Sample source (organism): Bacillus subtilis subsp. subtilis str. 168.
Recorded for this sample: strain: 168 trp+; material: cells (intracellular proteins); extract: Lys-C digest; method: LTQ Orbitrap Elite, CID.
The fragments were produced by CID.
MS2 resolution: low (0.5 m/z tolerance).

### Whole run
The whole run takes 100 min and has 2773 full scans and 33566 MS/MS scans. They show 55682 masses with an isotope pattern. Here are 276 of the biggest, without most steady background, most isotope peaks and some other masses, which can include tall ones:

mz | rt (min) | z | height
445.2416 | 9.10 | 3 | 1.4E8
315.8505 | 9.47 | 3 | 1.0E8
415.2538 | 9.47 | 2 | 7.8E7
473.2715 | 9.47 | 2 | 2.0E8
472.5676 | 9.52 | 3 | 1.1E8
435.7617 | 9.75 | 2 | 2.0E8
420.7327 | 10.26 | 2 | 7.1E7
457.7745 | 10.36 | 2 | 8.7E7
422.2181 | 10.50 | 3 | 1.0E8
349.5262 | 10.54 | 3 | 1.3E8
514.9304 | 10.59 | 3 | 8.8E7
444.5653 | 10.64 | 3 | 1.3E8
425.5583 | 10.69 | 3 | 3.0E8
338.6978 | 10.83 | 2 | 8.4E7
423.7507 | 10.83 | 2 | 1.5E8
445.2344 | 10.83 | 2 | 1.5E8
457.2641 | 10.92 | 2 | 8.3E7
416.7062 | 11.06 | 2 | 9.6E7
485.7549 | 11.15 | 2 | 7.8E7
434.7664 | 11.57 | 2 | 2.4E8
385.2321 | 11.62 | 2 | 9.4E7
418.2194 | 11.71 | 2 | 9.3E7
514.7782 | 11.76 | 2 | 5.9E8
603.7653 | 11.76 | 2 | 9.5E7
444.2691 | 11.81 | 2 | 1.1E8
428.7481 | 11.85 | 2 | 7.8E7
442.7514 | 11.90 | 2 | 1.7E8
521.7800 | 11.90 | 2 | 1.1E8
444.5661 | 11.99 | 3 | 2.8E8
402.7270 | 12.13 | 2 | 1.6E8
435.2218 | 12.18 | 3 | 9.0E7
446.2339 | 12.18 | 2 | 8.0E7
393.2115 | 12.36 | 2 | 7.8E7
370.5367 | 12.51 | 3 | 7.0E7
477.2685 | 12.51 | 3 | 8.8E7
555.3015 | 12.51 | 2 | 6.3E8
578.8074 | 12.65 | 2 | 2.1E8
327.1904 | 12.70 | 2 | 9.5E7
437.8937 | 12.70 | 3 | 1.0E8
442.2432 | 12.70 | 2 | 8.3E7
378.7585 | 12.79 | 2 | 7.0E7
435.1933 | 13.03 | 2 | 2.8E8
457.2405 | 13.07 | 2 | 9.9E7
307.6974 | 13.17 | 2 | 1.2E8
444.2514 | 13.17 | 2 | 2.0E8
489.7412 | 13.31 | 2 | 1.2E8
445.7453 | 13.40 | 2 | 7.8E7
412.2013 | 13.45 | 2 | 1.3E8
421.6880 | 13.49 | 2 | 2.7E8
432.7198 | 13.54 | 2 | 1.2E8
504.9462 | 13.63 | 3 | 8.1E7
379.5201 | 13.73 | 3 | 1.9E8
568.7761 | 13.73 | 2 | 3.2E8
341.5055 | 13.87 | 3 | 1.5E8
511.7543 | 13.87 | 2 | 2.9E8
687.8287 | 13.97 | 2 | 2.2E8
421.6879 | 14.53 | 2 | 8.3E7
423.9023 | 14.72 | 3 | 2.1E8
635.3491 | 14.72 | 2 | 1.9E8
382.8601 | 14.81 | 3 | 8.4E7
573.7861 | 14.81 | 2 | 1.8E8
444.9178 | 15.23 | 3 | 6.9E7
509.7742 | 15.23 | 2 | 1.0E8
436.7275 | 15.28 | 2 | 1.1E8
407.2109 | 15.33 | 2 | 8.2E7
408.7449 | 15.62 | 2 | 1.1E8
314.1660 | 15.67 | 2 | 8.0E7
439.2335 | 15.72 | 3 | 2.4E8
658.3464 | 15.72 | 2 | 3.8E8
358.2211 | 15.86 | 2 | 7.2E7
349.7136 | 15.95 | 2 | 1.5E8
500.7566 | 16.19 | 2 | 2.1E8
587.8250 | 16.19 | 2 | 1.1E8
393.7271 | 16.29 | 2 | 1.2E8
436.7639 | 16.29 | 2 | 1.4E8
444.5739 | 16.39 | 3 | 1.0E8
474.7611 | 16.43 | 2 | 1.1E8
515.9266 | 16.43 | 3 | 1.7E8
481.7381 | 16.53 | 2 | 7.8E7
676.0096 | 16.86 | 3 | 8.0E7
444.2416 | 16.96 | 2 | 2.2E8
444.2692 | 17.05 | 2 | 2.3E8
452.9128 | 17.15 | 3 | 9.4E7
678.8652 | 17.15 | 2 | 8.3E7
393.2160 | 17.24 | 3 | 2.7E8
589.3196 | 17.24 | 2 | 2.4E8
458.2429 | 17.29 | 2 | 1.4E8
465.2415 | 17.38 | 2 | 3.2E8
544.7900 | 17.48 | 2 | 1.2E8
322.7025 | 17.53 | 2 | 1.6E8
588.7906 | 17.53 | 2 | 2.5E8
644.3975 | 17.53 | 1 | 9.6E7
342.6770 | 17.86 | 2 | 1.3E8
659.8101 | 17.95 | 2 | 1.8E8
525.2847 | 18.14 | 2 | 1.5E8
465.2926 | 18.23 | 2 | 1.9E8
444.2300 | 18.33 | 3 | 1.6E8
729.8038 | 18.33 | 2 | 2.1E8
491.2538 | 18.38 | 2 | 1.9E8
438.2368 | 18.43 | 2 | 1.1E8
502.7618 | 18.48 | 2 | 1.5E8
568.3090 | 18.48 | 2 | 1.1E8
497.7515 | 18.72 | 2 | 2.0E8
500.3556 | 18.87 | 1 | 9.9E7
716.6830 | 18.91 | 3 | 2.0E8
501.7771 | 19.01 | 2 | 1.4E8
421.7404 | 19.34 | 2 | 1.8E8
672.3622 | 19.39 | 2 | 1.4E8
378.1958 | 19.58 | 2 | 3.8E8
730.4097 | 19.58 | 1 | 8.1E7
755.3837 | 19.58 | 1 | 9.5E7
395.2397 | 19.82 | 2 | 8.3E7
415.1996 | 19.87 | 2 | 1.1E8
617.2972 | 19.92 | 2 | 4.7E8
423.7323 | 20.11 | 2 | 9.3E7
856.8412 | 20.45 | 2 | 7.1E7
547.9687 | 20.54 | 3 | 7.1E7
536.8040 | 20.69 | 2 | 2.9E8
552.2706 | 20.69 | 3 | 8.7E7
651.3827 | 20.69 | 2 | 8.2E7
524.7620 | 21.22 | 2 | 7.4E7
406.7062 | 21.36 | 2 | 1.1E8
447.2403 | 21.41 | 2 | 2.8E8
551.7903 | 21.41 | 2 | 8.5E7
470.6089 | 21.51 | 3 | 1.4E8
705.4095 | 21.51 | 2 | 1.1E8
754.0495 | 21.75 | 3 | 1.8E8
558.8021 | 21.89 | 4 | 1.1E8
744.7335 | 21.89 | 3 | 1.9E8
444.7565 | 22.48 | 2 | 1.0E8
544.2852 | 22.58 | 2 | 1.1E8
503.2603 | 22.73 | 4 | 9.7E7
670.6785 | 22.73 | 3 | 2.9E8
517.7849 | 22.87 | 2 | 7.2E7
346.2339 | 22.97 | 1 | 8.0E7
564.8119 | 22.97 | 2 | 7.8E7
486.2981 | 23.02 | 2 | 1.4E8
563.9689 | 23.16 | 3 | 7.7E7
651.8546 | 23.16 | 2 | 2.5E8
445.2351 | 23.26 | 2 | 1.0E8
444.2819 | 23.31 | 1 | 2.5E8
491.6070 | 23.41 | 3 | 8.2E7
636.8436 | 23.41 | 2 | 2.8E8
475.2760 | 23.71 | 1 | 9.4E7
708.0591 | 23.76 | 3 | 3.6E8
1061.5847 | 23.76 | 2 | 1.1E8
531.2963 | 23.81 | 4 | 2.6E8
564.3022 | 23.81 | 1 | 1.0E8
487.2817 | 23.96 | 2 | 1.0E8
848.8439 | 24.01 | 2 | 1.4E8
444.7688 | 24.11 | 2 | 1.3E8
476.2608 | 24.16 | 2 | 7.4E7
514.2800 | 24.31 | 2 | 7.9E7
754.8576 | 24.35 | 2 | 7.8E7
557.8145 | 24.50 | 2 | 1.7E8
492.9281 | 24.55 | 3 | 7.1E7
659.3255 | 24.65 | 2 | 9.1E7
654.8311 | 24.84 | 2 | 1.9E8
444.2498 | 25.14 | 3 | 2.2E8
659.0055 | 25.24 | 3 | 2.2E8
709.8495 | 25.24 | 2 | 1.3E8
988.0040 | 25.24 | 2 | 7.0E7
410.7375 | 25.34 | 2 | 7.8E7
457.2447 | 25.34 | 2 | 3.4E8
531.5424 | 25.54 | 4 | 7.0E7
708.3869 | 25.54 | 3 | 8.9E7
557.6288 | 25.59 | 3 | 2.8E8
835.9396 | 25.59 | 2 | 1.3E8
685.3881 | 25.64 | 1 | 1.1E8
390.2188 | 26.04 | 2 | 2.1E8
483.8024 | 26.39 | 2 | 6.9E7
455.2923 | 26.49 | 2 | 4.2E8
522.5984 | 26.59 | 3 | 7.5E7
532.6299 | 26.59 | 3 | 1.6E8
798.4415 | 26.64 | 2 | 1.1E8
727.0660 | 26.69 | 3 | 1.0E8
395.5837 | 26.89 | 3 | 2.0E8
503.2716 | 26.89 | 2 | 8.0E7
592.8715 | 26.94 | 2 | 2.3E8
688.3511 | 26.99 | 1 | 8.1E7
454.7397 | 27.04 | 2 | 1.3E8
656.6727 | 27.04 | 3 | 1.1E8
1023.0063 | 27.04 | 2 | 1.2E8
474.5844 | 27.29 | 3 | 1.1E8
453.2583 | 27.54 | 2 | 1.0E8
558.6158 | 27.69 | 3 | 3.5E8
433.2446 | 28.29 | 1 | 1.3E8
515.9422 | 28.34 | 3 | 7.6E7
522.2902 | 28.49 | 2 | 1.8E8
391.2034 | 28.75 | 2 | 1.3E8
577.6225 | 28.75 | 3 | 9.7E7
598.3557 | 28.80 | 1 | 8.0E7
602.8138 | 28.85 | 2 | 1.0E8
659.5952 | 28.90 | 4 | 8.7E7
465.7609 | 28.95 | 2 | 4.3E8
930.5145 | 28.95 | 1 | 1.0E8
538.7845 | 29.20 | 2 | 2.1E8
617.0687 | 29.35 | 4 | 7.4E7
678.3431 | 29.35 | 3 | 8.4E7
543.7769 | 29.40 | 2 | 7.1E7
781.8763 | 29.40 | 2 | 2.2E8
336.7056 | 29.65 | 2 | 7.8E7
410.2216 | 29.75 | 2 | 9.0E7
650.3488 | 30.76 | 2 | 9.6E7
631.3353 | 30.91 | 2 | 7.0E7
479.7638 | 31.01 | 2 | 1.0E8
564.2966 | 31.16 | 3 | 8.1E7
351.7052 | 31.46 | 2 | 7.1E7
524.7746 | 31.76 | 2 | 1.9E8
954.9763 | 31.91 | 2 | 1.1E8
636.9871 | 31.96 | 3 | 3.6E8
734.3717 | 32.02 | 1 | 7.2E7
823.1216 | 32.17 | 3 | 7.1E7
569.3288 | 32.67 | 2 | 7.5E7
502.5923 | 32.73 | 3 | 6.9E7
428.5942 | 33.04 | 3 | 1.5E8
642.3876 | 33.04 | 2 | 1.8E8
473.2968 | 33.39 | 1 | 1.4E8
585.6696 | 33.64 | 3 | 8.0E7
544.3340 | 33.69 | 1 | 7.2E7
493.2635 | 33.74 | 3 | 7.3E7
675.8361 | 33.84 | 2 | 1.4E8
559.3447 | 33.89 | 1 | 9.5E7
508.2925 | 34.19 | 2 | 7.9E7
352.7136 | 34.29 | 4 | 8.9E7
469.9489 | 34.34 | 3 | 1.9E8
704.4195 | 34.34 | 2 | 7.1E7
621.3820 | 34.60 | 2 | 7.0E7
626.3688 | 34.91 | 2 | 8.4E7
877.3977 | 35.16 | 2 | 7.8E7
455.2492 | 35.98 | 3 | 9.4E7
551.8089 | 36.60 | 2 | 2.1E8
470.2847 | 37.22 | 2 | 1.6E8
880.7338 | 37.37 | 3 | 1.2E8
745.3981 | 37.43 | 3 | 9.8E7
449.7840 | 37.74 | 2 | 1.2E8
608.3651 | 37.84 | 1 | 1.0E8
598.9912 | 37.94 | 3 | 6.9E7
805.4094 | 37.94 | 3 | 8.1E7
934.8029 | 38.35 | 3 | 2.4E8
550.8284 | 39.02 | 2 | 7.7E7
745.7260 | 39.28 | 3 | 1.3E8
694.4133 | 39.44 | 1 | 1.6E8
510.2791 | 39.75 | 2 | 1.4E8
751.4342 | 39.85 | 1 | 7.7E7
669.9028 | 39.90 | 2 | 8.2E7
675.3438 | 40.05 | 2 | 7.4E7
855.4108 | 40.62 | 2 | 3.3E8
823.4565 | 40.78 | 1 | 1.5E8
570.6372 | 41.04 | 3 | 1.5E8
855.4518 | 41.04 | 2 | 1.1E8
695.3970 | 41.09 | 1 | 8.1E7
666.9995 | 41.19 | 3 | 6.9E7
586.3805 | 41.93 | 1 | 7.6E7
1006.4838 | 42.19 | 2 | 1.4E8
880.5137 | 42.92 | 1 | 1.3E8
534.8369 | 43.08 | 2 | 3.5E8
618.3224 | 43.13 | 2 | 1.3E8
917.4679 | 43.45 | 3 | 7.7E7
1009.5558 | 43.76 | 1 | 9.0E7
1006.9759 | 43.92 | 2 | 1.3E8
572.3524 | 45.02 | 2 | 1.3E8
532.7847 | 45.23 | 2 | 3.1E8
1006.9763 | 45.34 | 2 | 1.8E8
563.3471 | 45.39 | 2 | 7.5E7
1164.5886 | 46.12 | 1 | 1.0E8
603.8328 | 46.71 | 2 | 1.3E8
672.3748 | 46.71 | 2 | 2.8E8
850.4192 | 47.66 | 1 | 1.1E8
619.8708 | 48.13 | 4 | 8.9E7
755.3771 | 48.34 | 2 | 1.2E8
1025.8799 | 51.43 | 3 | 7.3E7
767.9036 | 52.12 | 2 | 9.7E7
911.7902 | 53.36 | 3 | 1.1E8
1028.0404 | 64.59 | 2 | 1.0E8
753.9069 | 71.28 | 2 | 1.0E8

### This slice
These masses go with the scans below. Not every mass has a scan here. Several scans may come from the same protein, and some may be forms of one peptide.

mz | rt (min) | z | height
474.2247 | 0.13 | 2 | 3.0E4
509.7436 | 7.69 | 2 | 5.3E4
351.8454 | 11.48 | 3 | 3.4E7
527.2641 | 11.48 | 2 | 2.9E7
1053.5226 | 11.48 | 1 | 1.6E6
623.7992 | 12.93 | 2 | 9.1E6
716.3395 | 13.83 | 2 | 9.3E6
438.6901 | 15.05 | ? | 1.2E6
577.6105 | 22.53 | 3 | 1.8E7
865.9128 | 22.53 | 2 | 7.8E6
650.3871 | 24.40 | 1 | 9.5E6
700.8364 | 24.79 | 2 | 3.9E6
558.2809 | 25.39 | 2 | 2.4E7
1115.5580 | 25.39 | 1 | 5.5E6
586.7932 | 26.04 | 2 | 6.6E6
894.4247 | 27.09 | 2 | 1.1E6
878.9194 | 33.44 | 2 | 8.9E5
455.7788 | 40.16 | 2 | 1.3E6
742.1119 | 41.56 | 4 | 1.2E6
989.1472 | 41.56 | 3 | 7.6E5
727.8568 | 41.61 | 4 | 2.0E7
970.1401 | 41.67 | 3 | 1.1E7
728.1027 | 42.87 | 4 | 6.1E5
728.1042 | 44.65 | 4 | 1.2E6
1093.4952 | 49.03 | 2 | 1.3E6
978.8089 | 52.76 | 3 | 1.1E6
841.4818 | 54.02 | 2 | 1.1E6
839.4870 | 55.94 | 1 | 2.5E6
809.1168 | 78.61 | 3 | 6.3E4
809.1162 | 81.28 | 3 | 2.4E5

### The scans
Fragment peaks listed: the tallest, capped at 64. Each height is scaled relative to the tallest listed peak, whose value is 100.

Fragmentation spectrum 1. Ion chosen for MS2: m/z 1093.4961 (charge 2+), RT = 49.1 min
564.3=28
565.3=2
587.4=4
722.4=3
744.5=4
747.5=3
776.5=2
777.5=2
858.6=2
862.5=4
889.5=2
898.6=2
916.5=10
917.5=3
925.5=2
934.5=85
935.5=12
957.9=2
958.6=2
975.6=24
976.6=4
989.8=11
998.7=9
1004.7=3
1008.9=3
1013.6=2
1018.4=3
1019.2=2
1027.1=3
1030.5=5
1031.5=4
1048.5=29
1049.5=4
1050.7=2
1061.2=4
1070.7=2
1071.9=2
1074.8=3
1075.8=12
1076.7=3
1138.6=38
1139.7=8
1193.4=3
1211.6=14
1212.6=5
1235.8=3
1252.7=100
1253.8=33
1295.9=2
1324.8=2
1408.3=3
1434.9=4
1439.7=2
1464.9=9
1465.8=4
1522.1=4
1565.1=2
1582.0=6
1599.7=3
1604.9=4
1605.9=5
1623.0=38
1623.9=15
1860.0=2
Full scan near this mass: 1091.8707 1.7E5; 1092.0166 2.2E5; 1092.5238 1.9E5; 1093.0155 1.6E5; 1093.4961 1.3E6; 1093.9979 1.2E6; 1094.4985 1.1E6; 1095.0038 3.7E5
Fragment assignments:
- y5+, 564.3
- y7+, 722.4
- y9+, 934.5
- y10+, 1048.5
- y11+, 1211.6
- y12+, 1324.8
- y13+, 1439.7
- y14+, 1599.7
- b5+, 587.4
- b6+, 747.5
- b7+, 862.5
- b8+, 975.6
- b9+, 1138.6
- b10+, 1252.7
- b12+, 1464.9
- b14+, 1623.0
- b17++, 998.7
- y9-H2O+, 916.5
- y10-H2O+, 1030.5
- b8-NH3+, 958.6
- b10-NH3+, 1235.8
- b14-H2O+, 1604.9
- b14-NH3+, 1605.9
- y5+ M+1, 565.3
- y9-H2O+ M+1, 917.5
- y9+ M+1, 935.5
- b8+ M+1, 976.6
- y10+ M+1, 1049.5
- b9+ M+1, 1139.7
- y11+ M+1, 1212.6
- b10+ M+1, 1253.8
- b12+ M+1, 1465.8
- b14+ M+1, 1623.9
Peptide candidates:
1. VARFIC[Carbamidomethyl]DIYNPDGTPFEGD: 99%

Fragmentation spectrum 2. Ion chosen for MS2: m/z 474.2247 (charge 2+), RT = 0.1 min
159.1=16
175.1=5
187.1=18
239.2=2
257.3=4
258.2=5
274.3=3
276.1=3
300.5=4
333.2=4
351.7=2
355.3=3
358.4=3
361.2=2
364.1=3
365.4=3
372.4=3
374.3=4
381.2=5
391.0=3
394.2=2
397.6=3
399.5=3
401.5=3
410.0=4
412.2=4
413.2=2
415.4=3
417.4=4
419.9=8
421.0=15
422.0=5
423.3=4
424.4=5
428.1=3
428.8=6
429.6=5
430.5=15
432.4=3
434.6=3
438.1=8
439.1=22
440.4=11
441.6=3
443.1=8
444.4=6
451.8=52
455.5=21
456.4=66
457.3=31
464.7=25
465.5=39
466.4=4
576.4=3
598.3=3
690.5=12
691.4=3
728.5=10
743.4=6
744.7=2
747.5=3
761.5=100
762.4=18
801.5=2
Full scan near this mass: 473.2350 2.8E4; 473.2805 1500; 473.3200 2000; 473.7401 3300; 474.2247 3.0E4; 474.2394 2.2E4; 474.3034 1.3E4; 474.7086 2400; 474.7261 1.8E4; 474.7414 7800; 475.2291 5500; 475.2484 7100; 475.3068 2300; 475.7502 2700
Fragment assignments:
- y3+, 333.2
- y5+, 576.4
- y6+, 690.5
- y7+, 761.5
- b2+, 187.1
- b3+, 258.2
- b8+, 801.5
- y4-H2O+, 444.4
- y7-H2O+, 743.4
- b4-NH3+, 355.3
- b6-NH3+, 598.3
- a2+, 159.1
- prec-H2O++, 465.5
- y6+ M+1, 691.4
- y7+ M+1, 762.4
Peptide candidates:
1. SVANNEADK: 99%

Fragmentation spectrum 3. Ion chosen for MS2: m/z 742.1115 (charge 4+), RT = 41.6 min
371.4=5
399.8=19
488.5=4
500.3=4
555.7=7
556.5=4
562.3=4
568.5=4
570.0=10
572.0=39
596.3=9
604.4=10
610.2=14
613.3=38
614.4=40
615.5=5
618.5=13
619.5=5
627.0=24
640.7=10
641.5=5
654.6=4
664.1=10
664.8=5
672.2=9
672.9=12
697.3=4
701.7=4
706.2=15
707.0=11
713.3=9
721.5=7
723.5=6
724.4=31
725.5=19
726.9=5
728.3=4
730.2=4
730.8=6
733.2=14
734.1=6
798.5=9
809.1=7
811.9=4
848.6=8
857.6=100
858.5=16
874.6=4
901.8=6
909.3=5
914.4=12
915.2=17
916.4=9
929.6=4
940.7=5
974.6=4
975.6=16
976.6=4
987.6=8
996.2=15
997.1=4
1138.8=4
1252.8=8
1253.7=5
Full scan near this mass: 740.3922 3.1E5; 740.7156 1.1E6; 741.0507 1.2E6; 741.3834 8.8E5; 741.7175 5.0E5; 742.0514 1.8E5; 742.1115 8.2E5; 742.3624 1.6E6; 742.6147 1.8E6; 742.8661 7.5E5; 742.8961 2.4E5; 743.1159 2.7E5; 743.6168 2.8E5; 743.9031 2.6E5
Fragment assignments:
- y6++, 371.4
- y14++, 809.1
- y15++, 857.6
- y15+++, 572.0
- y16++, 914.4
- y16+++, 610.2
- y17++, 996.2
- b8+, 975.6
- b9++, 570.0
- b10+, 1252.8
- b10++, 627.0
- b12++, 733.2
- b14++, 811.9
- b8+ M+1, 976.6
- b10+ M+1, 1253.7
Peptide candidates:
1. VARFIC[Carbamidomethyl]DIYNPDGTPFE[Carbamidomethyl]GDPRNNLK: 15%
2. VARFIC[Carbamidomethyl]DIYNPDGTPFEGD[Carbamidomethyl]PRNNLK: 10%
These differ only in where the modification sits.

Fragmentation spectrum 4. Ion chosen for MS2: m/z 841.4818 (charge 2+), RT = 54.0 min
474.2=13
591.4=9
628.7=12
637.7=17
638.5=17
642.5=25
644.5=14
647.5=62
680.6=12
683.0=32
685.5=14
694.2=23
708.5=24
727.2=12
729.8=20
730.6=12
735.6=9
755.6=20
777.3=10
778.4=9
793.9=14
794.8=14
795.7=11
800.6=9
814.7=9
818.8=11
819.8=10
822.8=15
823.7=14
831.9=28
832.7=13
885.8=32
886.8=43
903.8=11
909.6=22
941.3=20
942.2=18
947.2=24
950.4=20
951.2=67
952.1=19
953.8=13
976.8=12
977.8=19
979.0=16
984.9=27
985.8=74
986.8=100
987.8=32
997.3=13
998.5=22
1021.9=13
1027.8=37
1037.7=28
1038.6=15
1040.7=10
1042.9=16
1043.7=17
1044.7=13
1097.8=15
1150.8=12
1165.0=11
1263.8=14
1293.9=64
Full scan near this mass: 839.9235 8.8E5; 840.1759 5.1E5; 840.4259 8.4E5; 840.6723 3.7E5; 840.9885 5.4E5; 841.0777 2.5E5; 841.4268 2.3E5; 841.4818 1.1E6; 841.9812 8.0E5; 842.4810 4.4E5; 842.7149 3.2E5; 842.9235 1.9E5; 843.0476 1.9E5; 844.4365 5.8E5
Fragment assignments: no assignments
Peptide candidates: no peptide assigned

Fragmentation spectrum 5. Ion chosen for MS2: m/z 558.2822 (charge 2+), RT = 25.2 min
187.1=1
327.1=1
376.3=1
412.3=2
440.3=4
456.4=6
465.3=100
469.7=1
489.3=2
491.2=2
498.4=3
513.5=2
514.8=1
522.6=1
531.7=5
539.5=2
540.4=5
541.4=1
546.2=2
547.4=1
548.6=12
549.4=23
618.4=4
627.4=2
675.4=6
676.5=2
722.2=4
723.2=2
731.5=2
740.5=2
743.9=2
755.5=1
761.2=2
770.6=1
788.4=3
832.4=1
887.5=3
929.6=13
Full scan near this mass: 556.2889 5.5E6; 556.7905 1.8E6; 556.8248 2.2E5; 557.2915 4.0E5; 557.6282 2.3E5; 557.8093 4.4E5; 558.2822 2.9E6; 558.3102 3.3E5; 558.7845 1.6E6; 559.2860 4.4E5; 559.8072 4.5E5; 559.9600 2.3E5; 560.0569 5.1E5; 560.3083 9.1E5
Fragment assignments:
- y4+, 489.3
- y5+, 618.4
- y6+, 731.5
- y8+, 929.6
- y8++, 465.3
- b5+, 498.4
- b6+, 627.4
- b7+, 740.5
- y8-H2O++, 456.4
- prec-H2O++, 549.4
Peptide candidates:
1. GEPTLELNDK: 99%

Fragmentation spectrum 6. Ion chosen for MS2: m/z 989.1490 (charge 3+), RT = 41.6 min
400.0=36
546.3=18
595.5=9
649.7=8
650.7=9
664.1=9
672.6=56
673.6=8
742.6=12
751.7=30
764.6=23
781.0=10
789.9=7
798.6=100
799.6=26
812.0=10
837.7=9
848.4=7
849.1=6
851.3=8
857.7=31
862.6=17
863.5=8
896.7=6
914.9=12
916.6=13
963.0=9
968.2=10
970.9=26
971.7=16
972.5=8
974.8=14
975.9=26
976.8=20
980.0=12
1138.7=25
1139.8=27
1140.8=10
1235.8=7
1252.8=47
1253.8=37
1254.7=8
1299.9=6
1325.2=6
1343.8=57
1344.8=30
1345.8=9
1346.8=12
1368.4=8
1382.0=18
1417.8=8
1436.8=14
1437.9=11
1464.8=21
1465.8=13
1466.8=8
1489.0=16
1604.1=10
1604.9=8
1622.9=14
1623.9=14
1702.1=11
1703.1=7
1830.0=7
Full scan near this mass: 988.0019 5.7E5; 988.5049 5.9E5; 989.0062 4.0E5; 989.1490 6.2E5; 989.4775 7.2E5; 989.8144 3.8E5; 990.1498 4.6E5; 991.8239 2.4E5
Fragment assignments: no assignments
Peptide candidates: no peptide assigned

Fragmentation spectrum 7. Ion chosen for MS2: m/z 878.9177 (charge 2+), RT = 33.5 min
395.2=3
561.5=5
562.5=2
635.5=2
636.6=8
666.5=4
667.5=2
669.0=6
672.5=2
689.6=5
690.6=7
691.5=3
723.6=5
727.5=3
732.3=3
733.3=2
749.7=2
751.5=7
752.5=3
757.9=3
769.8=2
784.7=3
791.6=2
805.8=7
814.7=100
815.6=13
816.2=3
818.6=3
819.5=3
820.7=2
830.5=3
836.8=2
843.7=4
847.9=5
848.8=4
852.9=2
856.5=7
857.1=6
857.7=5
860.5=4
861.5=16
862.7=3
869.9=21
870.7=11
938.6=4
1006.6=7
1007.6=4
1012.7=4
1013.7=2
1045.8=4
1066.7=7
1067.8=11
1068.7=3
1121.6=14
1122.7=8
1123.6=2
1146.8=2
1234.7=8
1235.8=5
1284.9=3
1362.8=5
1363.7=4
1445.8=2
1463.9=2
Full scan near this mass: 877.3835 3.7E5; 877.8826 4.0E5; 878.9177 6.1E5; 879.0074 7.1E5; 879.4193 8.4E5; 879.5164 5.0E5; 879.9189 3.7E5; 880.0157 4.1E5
Fragment assignments:
- y3+, 395.2
- y5+, 636.6
- y6+, 751.5
- y10++, 635.5
- b9+, 1006.6
- b10+, 1121.6
- b11+, 1234.7
- b12+, 1362.8
- b13+, 1463.9
- b13-H2O+, 1445.8
- prec-H2O++, 869.9
- y6+ M+1, 752.5
- b9+ M+1, 1007.6
- b10+ M+1, 1122.7
- b11+ M+1, 1235.8
- b12+ M+1, 1363.7
Peptide candidates:
1. [Delta:H(2)C(2)]-YAGAVRSC[Carbamidomethyl]DDIQTFK: 80%

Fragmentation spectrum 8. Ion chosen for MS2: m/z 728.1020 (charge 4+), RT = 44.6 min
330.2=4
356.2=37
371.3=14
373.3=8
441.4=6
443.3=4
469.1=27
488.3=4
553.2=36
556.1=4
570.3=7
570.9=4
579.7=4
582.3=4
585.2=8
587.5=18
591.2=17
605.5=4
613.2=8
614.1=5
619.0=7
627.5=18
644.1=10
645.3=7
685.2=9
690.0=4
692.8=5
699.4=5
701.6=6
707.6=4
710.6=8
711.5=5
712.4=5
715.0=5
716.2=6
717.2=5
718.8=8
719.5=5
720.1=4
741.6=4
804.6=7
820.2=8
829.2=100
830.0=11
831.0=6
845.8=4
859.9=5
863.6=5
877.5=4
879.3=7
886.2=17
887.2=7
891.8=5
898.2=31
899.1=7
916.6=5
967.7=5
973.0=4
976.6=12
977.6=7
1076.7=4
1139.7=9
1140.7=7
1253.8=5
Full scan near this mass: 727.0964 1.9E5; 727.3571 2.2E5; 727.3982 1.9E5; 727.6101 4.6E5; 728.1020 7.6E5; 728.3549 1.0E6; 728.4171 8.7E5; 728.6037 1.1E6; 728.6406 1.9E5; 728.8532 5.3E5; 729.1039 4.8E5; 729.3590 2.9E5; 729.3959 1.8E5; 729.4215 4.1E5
Fragment assignments: no assignments
Peptide candidates: unassigned

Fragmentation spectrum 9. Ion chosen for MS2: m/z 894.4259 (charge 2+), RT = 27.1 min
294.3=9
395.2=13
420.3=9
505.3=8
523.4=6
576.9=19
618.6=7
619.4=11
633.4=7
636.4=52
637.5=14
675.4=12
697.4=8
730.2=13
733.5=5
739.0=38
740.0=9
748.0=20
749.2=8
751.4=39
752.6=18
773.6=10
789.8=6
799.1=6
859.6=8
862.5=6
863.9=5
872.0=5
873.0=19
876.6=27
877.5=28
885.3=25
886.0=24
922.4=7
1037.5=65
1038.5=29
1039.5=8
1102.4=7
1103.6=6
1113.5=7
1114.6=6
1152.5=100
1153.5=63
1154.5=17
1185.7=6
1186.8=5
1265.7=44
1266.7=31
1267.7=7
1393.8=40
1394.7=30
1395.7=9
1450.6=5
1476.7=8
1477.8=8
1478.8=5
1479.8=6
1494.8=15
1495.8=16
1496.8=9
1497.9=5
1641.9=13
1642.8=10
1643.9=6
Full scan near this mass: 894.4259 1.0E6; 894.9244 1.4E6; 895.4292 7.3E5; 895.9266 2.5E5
Fragment assignments:
- y2+, 294.3
- y3+, 395.2
- y4+, 523.4
- y5+, 636.4
- y6+, 751.4
- y9+, 1113.5
- y13+, 1496.8
- b4+, 420.3
- b6+, 675.4
- b8+, 922.4
- b9+, 1037.5
- b10+, 1152.5
- b10++, 576.9
- b11+, 1265.7
- b11++, 633.4
- b12+, 1393.8
- b12++, 697.4
- b13+, 1494.8
- b13++, 748.0
- b14+, 1641.9
- y4-H2O+, 505.3
- y5-NH3+, 619.4
- y6-H2O+, 733.5
- y13-NH3+, 1479.8
- b13-H2O+, 1476.7
- b13-NH3+, 1477.8
- b13-H2O++, 739.0
- prec-H2O++, 885.3
- y5+ M+1, 637.5
- y6+ M+1, 752.6
- b9+ M+1, 1038.5
- y9+ M+1, 1114.6
- b10+ M+1, 1153.5
- b11+ M+1, 1266.7
- b12+ M+1, 1394.7
- b13+ M+1, 1495.8
- y13+ M+1, 1497.9
- b14+ M+1, 1642.8
Peptide candidates:
1. [Carbamidomethyl]-YAGAVRSC[Carbamidomethyl]DDIQTFK: 75%

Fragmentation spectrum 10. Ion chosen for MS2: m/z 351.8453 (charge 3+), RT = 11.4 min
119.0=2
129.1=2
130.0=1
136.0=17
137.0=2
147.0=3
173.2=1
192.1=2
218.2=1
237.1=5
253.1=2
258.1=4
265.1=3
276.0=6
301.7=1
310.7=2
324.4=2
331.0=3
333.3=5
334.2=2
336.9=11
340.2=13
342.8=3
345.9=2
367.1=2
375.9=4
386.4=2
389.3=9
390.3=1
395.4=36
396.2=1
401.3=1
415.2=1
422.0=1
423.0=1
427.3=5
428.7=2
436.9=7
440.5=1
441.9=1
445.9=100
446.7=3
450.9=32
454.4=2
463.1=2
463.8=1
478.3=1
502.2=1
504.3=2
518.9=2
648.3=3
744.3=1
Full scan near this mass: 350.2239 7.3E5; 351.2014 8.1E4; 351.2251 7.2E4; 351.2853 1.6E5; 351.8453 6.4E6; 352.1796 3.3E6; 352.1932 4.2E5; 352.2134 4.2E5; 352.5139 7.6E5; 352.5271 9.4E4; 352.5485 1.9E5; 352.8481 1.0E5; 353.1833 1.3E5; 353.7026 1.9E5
Fragment assignments:
- y1+, 147.0
- y3+, 389.3
- y4+, 504.3
- y6++, 395.4
- y7++, 445.9
- b2+, 265.1
- b5++, 333.3
- b7++, 454.4
- a2+, 237.1
- immonium Y, 136.0
- y3+ M+1, 390.3
Peptide candidates:
1. YTREDIEK: 99%

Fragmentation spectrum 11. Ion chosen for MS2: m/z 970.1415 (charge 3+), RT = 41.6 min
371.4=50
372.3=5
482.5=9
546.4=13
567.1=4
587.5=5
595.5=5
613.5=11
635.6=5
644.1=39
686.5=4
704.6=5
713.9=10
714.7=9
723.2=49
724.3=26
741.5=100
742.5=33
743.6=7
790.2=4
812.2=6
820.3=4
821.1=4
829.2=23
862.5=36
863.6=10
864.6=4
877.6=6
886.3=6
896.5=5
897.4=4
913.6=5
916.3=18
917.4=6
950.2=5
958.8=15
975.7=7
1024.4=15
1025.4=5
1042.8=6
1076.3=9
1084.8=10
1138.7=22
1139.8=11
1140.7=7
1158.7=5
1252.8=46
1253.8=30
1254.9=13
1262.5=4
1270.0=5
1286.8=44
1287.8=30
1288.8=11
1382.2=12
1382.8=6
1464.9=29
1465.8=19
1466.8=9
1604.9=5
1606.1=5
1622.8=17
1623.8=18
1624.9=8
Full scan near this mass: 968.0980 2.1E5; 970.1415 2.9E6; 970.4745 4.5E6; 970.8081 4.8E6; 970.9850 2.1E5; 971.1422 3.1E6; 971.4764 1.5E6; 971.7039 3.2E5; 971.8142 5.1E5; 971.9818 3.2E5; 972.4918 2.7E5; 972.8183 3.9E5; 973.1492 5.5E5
Against scan 1, this peptide measures about 722.43 Da heavier. Recurring here: scan 1's b5+, b7+, b8+, b9+, b10+, b12+ and b14+. Shifted by that mass: that scan's y5+ to 1286.8 (y11+ here).
Fragment assignments:
- y6+, 741.5
- y6++, 371.4
- y8+, 913.6
- y9+, 1042.8
- y10++, 595.5
- y11+, 1286.8
- y11++, 644.1
- y13++, 723.2
- y13+++, 482.5
- y15++, 829.2
- y16++, 886.3
- y18++, 1024.4
- b5+, 587.5
- b7+, 862.5
- b8+, 975.7
- b9+, 1138.7
- b10+, 1252.8
- b12+, 1464.9
- b14+, 1622.8
- b14++, 812.2
- b19++, 1084.8
- y8-NH3+, 896.5
- b14-H2O+, 1604.9
- y17-H2O++ or b8-NH3+, 958.8
- y6+ M+1, 742.5
- b7+ M+1, 863.6
- y8-NH3+ M+1, 897.4
- b9+ M+1, 1139.8
- b10+ M+1, 1253.8
- y11+ M+1, 1287.8
- b12+ M+1, 1465.8
- b14+ M+1, 1623.8
Peptide candidates:
1. VARFIC[Carbamidomethyl]DIYNPDGTPFEGDPRNNLK: 99%

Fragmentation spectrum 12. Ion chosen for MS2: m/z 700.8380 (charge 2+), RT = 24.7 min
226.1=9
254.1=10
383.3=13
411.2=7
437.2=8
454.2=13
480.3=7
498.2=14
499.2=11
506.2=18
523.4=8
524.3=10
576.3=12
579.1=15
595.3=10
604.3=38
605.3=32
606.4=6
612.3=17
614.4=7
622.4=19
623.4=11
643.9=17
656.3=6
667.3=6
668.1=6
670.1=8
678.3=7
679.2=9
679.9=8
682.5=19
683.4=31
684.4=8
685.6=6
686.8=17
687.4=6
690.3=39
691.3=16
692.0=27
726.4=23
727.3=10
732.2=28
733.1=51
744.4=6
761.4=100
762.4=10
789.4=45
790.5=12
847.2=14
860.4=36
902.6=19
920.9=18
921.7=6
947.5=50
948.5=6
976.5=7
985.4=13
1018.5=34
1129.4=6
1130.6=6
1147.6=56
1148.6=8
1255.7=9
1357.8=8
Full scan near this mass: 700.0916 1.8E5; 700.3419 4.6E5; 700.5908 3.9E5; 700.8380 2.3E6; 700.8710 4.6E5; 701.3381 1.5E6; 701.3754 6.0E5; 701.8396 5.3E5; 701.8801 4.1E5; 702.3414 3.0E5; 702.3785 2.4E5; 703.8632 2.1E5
Compared with scan 2, the neutral mass is about 453.23 Da heavier. The peaks in common include that scan's y5+, y6+ and y7+.
Fragment assignments:
- y5+, 576.3
- y6+, 690.3
- y7+, 761.4
- y8+, 860.4
- y9+, 947.5
- y10+, 1018.5
- y11+, 1147.6
- b2+, 254.1
- b3+, 383.3
- b4+, 454.2
- y7-NH3+, 744.4
- y11-NH3+, 1130.6
- b4-NH3+, 437.2
- b5-H2O+, 523.4
- b5-NH3+, 524.3
- b6-H2O+, 622.4
- a2+, 226.1
- a6+, 612.3
- prec-H2O++, 692.0
- y6+ M+1, 691.3
- y7+ M+1, 762.4
- y9+ M+1, 948.5
- y11+ M+1, 1148.6
Peptide candidates:
1. [Delta:H(2)C(2)]-QVEASVANNEADK: 60%

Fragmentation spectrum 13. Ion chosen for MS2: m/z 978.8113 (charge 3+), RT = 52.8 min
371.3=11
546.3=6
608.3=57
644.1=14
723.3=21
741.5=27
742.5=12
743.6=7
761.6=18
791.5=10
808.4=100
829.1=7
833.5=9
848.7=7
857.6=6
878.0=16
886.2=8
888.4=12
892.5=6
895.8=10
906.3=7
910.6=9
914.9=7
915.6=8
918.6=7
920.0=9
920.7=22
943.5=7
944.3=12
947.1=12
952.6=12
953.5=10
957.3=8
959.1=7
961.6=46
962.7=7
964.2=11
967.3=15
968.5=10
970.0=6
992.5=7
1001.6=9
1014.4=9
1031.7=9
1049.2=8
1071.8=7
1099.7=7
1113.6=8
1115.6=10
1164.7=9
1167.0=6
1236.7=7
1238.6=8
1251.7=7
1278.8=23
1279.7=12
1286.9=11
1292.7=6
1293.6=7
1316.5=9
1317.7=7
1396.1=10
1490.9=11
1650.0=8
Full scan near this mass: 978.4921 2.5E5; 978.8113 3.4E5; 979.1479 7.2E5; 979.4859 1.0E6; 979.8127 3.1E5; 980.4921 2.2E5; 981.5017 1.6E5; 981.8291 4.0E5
Fragment assignments:
- y6+, 741.5
- y6++, 371.3
- y11+, 1286.9
- y11++, 644.1
- y13++, 723.3
- y15++, 829.1
- y16++, 886.2
- b7+, 888.4
- b8+, 1001.6
- b9+, 1164.7
- b10+, 1278.8
- b12+, 1490.9
- b16++, 947.1
- y6+ M+1, 742.5
- b10+ M+1, 1279.7
Peptide candidates:
1. [Delta:H(2)C(2)]-VARFIC[Carbamidomethyl]DIYNPDGTPFEGDPRNNLK: 30%

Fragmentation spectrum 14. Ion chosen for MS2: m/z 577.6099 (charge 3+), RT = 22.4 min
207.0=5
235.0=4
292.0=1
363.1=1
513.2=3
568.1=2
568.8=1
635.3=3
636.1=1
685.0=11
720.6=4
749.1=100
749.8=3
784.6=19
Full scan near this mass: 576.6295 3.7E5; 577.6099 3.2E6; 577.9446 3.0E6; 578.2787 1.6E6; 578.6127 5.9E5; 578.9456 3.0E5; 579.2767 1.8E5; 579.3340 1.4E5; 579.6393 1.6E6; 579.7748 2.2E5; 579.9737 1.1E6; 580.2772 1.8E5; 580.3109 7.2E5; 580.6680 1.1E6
Fragment assignments:
- y10++, 635.3
- y11++, 685.0
- y12++, 720.6
- y13++, 749.1
- y14++, 784.6
- b2+, 235.0
- b3+, 292.0
- b4+, 363.1
- a2+, 207.0
Peptide candidates:
1. YAGAVRSC[Carbamidomethyl]DDIQTFK: 90%

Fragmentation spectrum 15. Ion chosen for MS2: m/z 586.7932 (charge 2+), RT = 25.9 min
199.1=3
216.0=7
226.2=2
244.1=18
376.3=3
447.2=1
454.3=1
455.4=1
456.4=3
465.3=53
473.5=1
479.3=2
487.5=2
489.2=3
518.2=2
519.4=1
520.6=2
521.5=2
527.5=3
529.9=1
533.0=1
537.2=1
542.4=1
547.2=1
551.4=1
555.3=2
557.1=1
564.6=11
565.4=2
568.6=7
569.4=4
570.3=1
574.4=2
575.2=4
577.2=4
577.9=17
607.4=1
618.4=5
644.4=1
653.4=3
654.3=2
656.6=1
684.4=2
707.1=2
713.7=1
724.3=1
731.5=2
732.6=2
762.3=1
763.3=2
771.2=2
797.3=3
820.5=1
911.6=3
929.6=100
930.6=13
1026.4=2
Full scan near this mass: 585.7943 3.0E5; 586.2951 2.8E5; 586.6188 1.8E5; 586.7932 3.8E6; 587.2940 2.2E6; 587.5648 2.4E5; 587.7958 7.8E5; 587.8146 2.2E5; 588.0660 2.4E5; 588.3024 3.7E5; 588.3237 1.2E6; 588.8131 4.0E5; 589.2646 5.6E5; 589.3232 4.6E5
Compared with scan 5, this peptide measures about 57.02 Da heavier. The peaks in common include scan 5's y4+, y5+, y6+, y8+ and y8++. Moved by the same mass: scan 5's b5+ to 555.3, b7+ to 797.3.
Fragment assignments:
- y3+, 376.3
- y4+, 489.2
- y5+, 618.4
- y6+, 731.5
- y8+, 929.6
- y8++, 465.3
- b2+, 244.1
- b5+, 555.3
- b7+, 797.3
- b2-H2O+, 226.2
- a2+, 216.0
- prec-H2O++, 577.9
- y8+ M+1, 930.6
Peptide candidates:
1. [Carbamidomethyl]-GEPTLELNDK: 50%
2. GE[Carbamidomethyl]PTLELNDK: 20%
These differ only in where the modification sits.

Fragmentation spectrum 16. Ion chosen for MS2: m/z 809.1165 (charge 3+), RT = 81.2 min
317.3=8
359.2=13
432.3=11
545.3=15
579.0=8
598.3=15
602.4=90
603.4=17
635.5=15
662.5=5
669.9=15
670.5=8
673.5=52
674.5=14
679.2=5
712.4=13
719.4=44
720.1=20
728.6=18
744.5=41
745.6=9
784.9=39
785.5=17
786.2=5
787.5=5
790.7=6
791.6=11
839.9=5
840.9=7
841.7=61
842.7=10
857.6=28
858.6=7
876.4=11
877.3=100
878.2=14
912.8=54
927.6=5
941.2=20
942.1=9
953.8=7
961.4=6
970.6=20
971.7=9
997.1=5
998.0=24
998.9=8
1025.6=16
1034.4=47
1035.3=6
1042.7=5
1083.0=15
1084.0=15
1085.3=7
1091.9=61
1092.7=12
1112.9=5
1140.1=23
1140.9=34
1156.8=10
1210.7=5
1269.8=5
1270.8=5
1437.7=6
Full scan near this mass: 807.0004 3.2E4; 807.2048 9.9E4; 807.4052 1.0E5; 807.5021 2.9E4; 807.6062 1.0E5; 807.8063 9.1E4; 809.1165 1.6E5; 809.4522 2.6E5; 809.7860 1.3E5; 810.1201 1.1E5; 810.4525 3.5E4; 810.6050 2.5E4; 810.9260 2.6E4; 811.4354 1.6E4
Fragment assignments:
- y3+, 317.3
- y4+, 432.3
- y5+, 545.3
- y6+, 602.4
- y7+, 673.5
- y8+, 744.5
- y10+, 970.6
- y12+, 1156.8
- y13+, 1269.8
- y21++, 1034.4
- y22++, 1091.9
- b3+, 359.2
- b6+, 598.3
- b7+, 712.4
- b14++, 728.6
- b15++, 784.9
- b16++, 841.7
- b17++, 877.3
- b18++, 912.8
- b20++, 998.0
- b22++, 1084.0
- b23++, 1140.1
- b13-H2O++, 669.9
- b14-H2O+, 1437.7
- b14-H2O++, 719.4
- b12++ or y13++, 635.5
- y9+ or y17++, 857.6
- b19++ or y19-H2O++, 941.2
- y6+ M+1, 603.4
- y7+ M+1, 674.5
- y8+ M+1, 745.6
- y10+ M+1, 971.7
Peptide candidates:
1. [Carbamidomethyl]-SVDPAANPYLALSVLLAAGLDGIK: 75%
2. SVD[Carbamidomethyl]PAANPYLALSVLLAAGLDGIK: 10%
These differ only in where the modification sits.

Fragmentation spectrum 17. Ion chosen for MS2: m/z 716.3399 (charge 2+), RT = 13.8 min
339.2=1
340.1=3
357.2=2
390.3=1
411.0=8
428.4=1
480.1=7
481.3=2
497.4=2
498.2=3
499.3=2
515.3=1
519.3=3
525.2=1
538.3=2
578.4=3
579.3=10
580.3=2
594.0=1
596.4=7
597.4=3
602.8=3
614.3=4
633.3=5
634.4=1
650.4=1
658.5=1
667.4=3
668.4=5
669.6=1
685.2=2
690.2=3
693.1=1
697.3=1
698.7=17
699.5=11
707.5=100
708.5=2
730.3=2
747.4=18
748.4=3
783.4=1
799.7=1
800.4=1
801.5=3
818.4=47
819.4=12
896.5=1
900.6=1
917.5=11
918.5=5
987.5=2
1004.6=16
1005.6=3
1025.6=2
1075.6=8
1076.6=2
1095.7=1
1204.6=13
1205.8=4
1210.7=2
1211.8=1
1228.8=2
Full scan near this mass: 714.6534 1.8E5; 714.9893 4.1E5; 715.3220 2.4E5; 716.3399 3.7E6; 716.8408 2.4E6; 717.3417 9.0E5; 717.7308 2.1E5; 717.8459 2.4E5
Fragment assignments:
- y4+, 519.3
- y5+, 633.3
- y6+, 747.4
- y7+, 818.4
- y8+, 917.5
- y9+, 1004.6
- y10+, 1075.6
- y11+, 1204.6
- y11++, 602.8
- b6+, 614.3
- y7-NH3+, 801.5
- b3-NH3+, 340.1
- b5-H2O+, 497.4
- b5-NH3+, 498.2
- b6-H2O+, 596.4
- b7-H2O+, 667.4
- b7-NH3+, 668.4
- prec-H2O++, 707.5
- y5+ M+1, 634.4
- y6+ M+1, 748.4
- y7+ M+1, 819.4
- y8+ M+1, 918.5
- y9+ M+1, 1005.6
- y10+ M+1, 1076.6
- y11+ M+1, 1205.8
Peptide candidates:
1. QVEASVANNEAD[Carbamidomethyl]K: 60%
2. QVEASVANNEADK[Carbamidomethyl]: 10%
These differ only in where the modification sits.

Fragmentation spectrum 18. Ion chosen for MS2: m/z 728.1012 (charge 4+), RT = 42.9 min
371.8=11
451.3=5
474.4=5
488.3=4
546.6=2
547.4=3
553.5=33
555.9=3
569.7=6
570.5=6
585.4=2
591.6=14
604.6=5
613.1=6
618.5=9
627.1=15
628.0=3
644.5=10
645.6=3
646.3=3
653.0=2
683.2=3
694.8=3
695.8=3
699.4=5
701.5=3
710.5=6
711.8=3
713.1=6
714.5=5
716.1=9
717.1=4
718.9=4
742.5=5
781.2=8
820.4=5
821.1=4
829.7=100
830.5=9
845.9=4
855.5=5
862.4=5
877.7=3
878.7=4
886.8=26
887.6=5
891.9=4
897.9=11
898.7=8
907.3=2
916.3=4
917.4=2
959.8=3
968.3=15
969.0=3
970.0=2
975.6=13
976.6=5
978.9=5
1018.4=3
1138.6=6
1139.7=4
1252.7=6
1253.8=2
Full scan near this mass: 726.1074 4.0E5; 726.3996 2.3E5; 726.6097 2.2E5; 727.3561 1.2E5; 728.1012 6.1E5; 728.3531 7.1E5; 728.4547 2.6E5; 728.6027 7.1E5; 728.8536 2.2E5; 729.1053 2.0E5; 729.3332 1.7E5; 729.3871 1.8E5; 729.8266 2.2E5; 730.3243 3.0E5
Fragment assignments:
- y6+, 742.5
- y6++, 371.8
- y11++, 644.5
- y14++, 781.2
- y15++, 829.7
- y15+++, 553.5
- y16++, 886.8
- y16+++, 591.6
- y17++, 968.3
- b4+, 474.4
- b7+, 862.4
- b8+, 975.6
- b9+, 1138.6
- b10+, 1252.7
- b10++, 627.1
- y19-H2O+++ or y19-NH3+++, 716.1
- b8+ M+1, 976.6
- b9+ M+1, 1139.7
- b10+ M+1, 1253.8
Peptide candidates:
1. VARFIC[Carbamidomethyl]DIYNPDGTPFEGDPRN[Deamidated]NLK: 45%
2. VARFIC[Carbamidomethyl]DIYNPDGTPFEGDPRNN[Deamidated]LK: 40%
These differ only in where the modification sits.

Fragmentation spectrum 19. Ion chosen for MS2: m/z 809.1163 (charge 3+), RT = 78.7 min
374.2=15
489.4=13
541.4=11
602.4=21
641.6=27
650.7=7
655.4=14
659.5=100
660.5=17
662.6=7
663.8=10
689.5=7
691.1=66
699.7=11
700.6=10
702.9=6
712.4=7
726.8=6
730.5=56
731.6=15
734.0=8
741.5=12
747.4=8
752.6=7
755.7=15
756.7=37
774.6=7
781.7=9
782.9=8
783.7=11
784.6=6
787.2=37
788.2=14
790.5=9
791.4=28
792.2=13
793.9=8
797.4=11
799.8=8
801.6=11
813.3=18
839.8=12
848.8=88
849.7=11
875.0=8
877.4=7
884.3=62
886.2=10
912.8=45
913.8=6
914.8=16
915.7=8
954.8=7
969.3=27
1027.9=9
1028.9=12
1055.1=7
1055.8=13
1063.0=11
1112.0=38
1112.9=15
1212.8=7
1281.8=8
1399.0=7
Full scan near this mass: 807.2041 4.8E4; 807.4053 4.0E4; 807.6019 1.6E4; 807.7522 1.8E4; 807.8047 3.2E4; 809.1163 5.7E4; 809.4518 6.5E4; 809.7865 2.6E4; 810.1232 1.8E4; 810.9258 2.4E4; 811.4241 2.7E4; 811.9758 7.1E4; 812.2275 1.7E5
Fragment assignments:
- y4+, 489.4
- y5+, 602.4
- y6+, 659.5
- y7+, 730.5
- y8+, 801.6
- y9+, 914.8
- y14++, 699.7
- y17++, 886.2
- y21++, 1063.0
- b6+, 541.4
- b7+, 655.4
- b8+, 752.6
- b12+, 1212.8
- b13++, 650.7
- b14+, 1399.0
- b15++, 756.7
- b16++, 813.3
- b17++, 848.8
- b18++, 884.3
- b19++, 912.8
- b20++, 969.3
- b21++, 1055.1
- y7-H2O+, 712.4
- b13-H2O+, 1281.8
- b14-H2O++, 691.1
- b17-H2O++, 839.8
- b18-H2O++, 875.0
- y6+ M+1, 660.5
- y7+ M+1, 731.6
- y9+ M+1, 915.7
Peptide candidates:
1. SVDPAANPYLALSVLLAAGLD[Carbamidomethyl]GIK: 65%

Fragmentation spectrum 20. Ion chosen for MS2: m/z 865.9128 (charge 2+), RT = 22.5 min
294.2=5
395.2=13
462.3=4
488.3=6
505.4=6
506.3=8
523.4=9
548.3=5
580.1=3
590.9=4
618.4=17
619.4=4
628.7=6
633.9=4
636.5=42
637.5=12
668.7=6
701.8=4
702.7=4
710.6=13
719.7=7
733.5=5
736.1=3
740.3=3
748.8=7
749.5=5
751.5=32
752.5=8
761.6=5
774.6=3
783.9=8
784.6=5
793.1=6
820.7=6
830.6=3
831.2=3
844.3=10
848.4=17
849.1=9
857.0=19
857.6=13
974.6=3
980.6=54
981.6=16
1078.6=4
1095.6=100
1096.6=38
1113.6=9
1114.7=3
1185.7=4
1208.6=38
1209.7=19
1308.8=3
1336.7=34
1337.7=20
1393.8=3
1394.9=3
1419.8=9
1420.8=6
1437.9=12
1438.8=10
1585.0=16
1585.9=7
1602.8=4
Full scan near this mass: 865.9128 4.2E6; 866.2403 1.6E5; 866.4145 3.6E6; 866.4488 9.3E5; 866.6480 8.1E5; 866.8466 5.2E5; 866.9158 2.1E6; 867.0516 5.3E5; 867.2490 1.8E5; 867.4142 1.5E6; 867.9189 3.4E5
Fragment assignments:
- y2+, 294.2
- y3+, 395.2
- y4+, 523.4
- y5+, 636.5
- y6+, 751.5
- y9+, 1113.6
- b5+, 462.3
- b6+, 618.4
- b9+, 980.6
- b10+, 1095.6
- b11+, 1208.6
- b12+, 1336.7
- b13+, 1437.9
- b14+, 1585.0
- y4-H2O+, 505.4
- y4-NH3+, 506.3
- y6-H2O+, 733.5
- b10-NH3+, 1078.6
- b13-H2O+, 1419.8
- b13-H2O++, 710.6
- b8-NH3+ or y7-H2O+, 848.4
- prec-H2O++, 857.0
- y5+ M+1, 637.5
- y6+ M+1, 752.5
- b9+ M+1, 981.6
- b10+ M+1, 1096.6
- y9+ M+1, 1114.7
- b11+ M+1, 1209.7
- b12+ M+1, 1337.7
- b13+ M+1, 1438.8
- b14+ M+1, 1585.9
Peptide candidates:
1. YAGAVRSC[Carbamidomethyl]DDIQTFK: 99%

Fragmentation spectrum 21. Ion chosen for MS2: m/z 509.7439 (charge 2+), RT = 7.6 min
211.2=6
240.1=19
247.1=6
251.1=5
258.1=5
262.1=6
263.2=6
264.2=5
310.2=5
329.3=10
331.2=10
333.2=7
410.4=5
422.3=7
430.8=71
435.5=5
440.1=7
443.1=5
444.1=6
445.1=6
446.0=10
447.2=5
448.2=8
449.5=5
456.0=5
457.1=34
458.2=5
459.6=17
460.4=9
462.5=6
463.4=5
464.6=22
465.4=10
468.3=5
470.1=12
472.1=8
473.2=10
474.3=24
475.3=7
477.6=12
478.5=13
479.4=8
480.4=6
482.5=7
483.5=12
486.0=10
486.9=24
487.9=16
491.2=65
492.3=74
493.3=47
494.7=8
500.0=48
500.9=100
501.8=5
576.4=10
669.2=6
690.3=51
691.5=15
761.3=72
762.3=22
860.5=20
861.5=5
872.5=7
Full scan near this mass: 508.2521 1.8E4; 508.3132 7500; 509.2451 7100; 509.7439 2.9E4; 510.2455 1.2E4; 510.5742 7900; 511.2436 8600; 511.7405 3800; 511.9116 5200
Compared with scan 2, the neutral mass is about 71.04 Da heavier. Recurring here: that scan's y3+, y5+, y6+ and y7+. Shifted by that mass: scan 2's b2+ to 258.1 (b3+ here), b3+ to 329.3 (b4+ here), b8+ to 872.5 (b9+ here).
Fragment assignments:
- y2+, 262.1
- y3+, 333.2
- y5+, 576.4
- y6+, 690.3
- y7+, 761.3
- y8+, 860.5
- y8++, 430.8
- y9++, 474.3
- b3+, 258.1
- b4+, 329.3
- b9+, 872.5
- b3-H2O+, 240.1
- b7-NH3+, 669.2
- prec-H2O++, 500.9
- y6+ M+1, 691.5
- y7+ M+1, 762.3
- y8+ M+1, 861.5
Peptide candidates:
1. ASVANNEADK: 99%

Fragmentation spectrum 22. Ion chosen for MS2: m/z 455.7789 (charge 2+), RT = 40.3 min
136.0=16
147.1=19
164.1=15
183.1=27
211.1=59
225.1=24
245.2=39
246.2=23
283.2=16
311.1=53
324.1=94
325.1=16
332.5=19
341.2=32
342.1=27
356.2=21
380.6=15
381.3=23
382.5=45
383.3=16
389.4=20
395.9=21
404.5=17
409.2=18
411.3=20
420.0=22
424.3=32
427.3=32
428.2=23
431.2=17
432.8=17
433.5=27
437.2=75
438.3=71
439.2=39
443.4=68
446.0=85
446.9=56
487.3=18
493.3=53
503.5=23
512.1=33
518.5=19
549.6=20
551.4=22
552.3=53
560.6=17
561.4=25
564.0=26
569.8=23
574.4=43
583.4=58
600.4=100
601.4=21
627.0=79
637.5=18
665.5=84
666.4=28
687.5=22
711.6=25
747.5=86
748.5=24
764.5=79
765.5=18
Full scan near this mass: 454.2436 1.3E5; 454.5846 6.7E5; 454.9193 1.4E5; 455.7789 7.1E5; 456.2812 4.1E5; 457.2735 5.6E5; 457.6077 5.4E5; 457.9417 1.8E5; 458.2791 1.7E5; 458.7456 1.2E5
Fragment assignments:
- y1+, 147.1
- y5+, 487.3
- y6+, 600.4
- y7+, 747.5
- b1+, 164.1
- b2+, 311.1
- b3+, 424.3
- b5+, 552.3
- b6+, 665.5
- b7+, 764.5
- y3-H2O+, 341.2
- a1+, 136.0
- a2+, 283.2
- y6+ M+1, 601.4
- b6+ M+1, 666.4
- y7+ M+1, 748.5
- b7+ M+1, 765.5
Peptide candidates:
1. [Delta:H(2)C(2)]-HFIAGIVK: 80%

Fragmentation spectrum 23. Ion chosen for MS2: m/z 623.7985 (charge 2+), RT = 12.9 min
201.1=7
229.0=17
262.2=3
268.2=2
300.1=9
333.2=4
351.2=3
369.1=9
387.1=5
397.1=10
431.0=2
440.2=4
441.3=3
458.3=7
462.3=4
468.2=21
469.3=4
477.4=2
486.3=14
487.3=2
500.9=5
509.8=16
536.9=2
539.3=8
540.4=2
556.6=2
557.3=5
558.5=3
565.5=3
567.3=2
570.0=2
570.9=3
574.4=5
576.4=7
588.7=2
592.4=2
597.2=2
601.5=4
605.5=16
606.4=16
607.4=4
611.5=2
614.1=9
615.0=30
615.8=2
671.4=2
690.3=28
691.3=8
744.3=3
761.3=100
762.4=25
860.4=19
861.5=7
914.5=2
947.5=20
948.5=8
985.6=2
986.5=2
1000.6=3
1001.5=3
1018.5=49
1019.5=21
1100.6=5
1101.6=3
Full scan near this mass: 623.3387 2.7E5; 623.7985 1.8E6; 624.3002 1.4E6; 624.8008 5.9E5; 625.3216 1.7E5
Against scan 21, this peptide measures about 228.11 Da heavier. Recurring here: that scan's y2+, y3+, y6+, y7+ and y8+. Moved by the same mass: that scan's b3+ to 486.3 (b5+ here), b4+ to 557.3 (b6+ here), b9+ to 1100.6 (b11+ here).
Fragment assignments:
- y2+, 262.2
- y3+, 333.2
- y4+, 462.3
- y6+, 690.3
- y7+, 761.3
- y8+, 860.4
- y9+, 947.5
- y10+, 1018.5
- y10++, 509.8
- y11++, 574.4
- b2+, 229.0
- b3+, 300.1
- b4+, 387.1
- b5+, 486.3
- b6+, 557.3
- b7+, 671.4
- b9+, 914.5
- b10+, 985.6
- b11+, 1100.6
- y7-NH3+, 744.3
- y10-NH3+, 1001.5
- b4-H2O+, 369.1
- b5-H2O+, 468.2
- b6-H2O+, 539.3
- a2+, 201.1
- a5+, 458.3
- prec-H2O++, 615.0
- b5-H2O+ M+1, 469.3
- b5+ M+1, 487.3
- b6-H2O+ M+1, 540.4
- y6+ M+1, 691.3
- y7+ M+1, 762.4
- y8+ M+1, 861.5
- y9+ M+1, 948.5
- y10+ M+1, 1019.5
- b11+ M+1, 1101.6
Peptide candidates:
1. VEASVANNEADK: 99%

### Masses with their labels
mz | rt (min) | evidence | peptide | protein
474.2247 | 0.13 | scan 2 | SVANNEADK | rpsT
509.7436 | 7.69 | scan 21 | ASVANNEADK | rpsT
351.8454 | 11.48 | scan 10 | YTREDIEK | glnA
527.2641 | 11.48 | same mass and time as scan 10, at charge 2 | YTREDIEK | glnA
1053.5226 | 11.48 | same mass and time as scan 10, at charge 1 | YTREDIEK | glnA
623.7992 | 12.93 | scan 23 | VEASVANNEADK | rpsT
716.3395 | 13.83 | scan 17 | QVEASVANNEAD[Carbamidomethyl]K (uncertain) | rpsT, if the peptide is right
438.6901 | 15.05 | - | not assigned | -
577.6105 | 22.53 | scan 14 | YAGAVRSC[Carbamidomethyl]DDIQTFK | glnA
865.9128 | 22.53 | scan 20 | YAGAVRSC[Carbamidomethyl]DDIQTFK | glnA
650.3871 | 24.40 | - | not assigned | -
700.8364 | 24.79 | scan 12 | [Delta:H(2)C(2)]-QVEASVANNEADK (uncertain) | rpsT, if the peptide is right
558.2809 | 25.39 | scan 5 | GEPTLELNDK | glnA
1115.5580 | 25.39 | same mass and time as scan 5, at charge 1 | GEPTLELNDK | glnA
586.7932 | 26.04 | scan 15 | [Carbamidomethyl]-GEPTLELNDK (uncertain) | glnA, if the peptide is right
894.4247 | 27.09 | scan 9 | [Carbamidomethyl]-YAGAVRSC[Carbamidomethyl]DDIQTFK (uncertain) | glnA, if the peptide is right
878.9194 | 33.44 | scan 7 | [Delta:H(2)C(2)]-YAGAVRSC[Carbamidomethyl]DDIQTFK (uncertain) | glnA, if the peptide is right
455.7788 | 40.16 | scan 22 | [Delta:H(2)C(2)]-HFIAGIVK (uncertain) | glnA, if the peptide is right
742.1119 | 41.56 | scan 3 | VARFIC[Carbamidomethyl]DIYNPDGTPFE[Carbamidomethyl]GDPRNNLK (only a guess) | glnA, if the peptide is right
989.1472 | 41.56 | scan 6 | not assigned | -
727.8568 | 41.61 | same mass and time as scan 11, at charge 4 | VARFIC[Carbamidomethyl]DIYNPDGTPFEGDPRNNLK | glnA
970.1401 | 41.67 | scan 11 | VARFIC[Carbamidomethyl]DIYNPDGTPFEGDPRNNLK | glnA
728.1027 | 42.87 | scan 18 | VARFIC[Carbamidomethyl]DIYNPDGTPFEGDPRN[Deamidated]NLK (site uncertain) | glnA
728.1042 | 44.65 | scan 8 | not assigned | -
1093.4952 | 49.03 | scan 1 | VARFIC[Carbamidomethyl]DIYNPDGTPFEGD | glnA
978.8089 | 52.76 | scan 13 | [Delta:H(2)C(2)]-VARFIC[Carbamidomethyl]DIYNPDGTPFEGDPRNNLK (only a guess) | glnA, if the peptide is right
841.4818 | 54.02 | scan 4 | not assigned | -
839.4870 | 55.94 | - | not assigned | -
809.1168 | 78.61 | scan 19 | SVDPAANPYLALSVLLAAGLD[Carbamidomethyl]GIK (uncertain) | glnA, if the peptide is right
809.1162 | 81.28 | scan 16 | [Carbamidomethyl]-SVDPAANPYLALSVLLAAGLDGIK (site uncertain) | glnA

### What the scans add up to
- Scans 1, 5, 10, 11, 14, 16, 18 and 20: 6 peptides of Glutamine synthetase (glnA, P12425). These scans cover residues 4-11, 89-113, 144-153, 201-215 and 336-359 of its 444 residues. Scans 3, 7, 9, 13, 15, 19 and 22 may belong here too.
- Scans 2, 21 and 23: 3 peptides of Small ribosomal subunit protein bS20 (rpsT, P21477). These scans cover residues 35-46 of its 88 residues. Scans 12 and 17 may belong here too.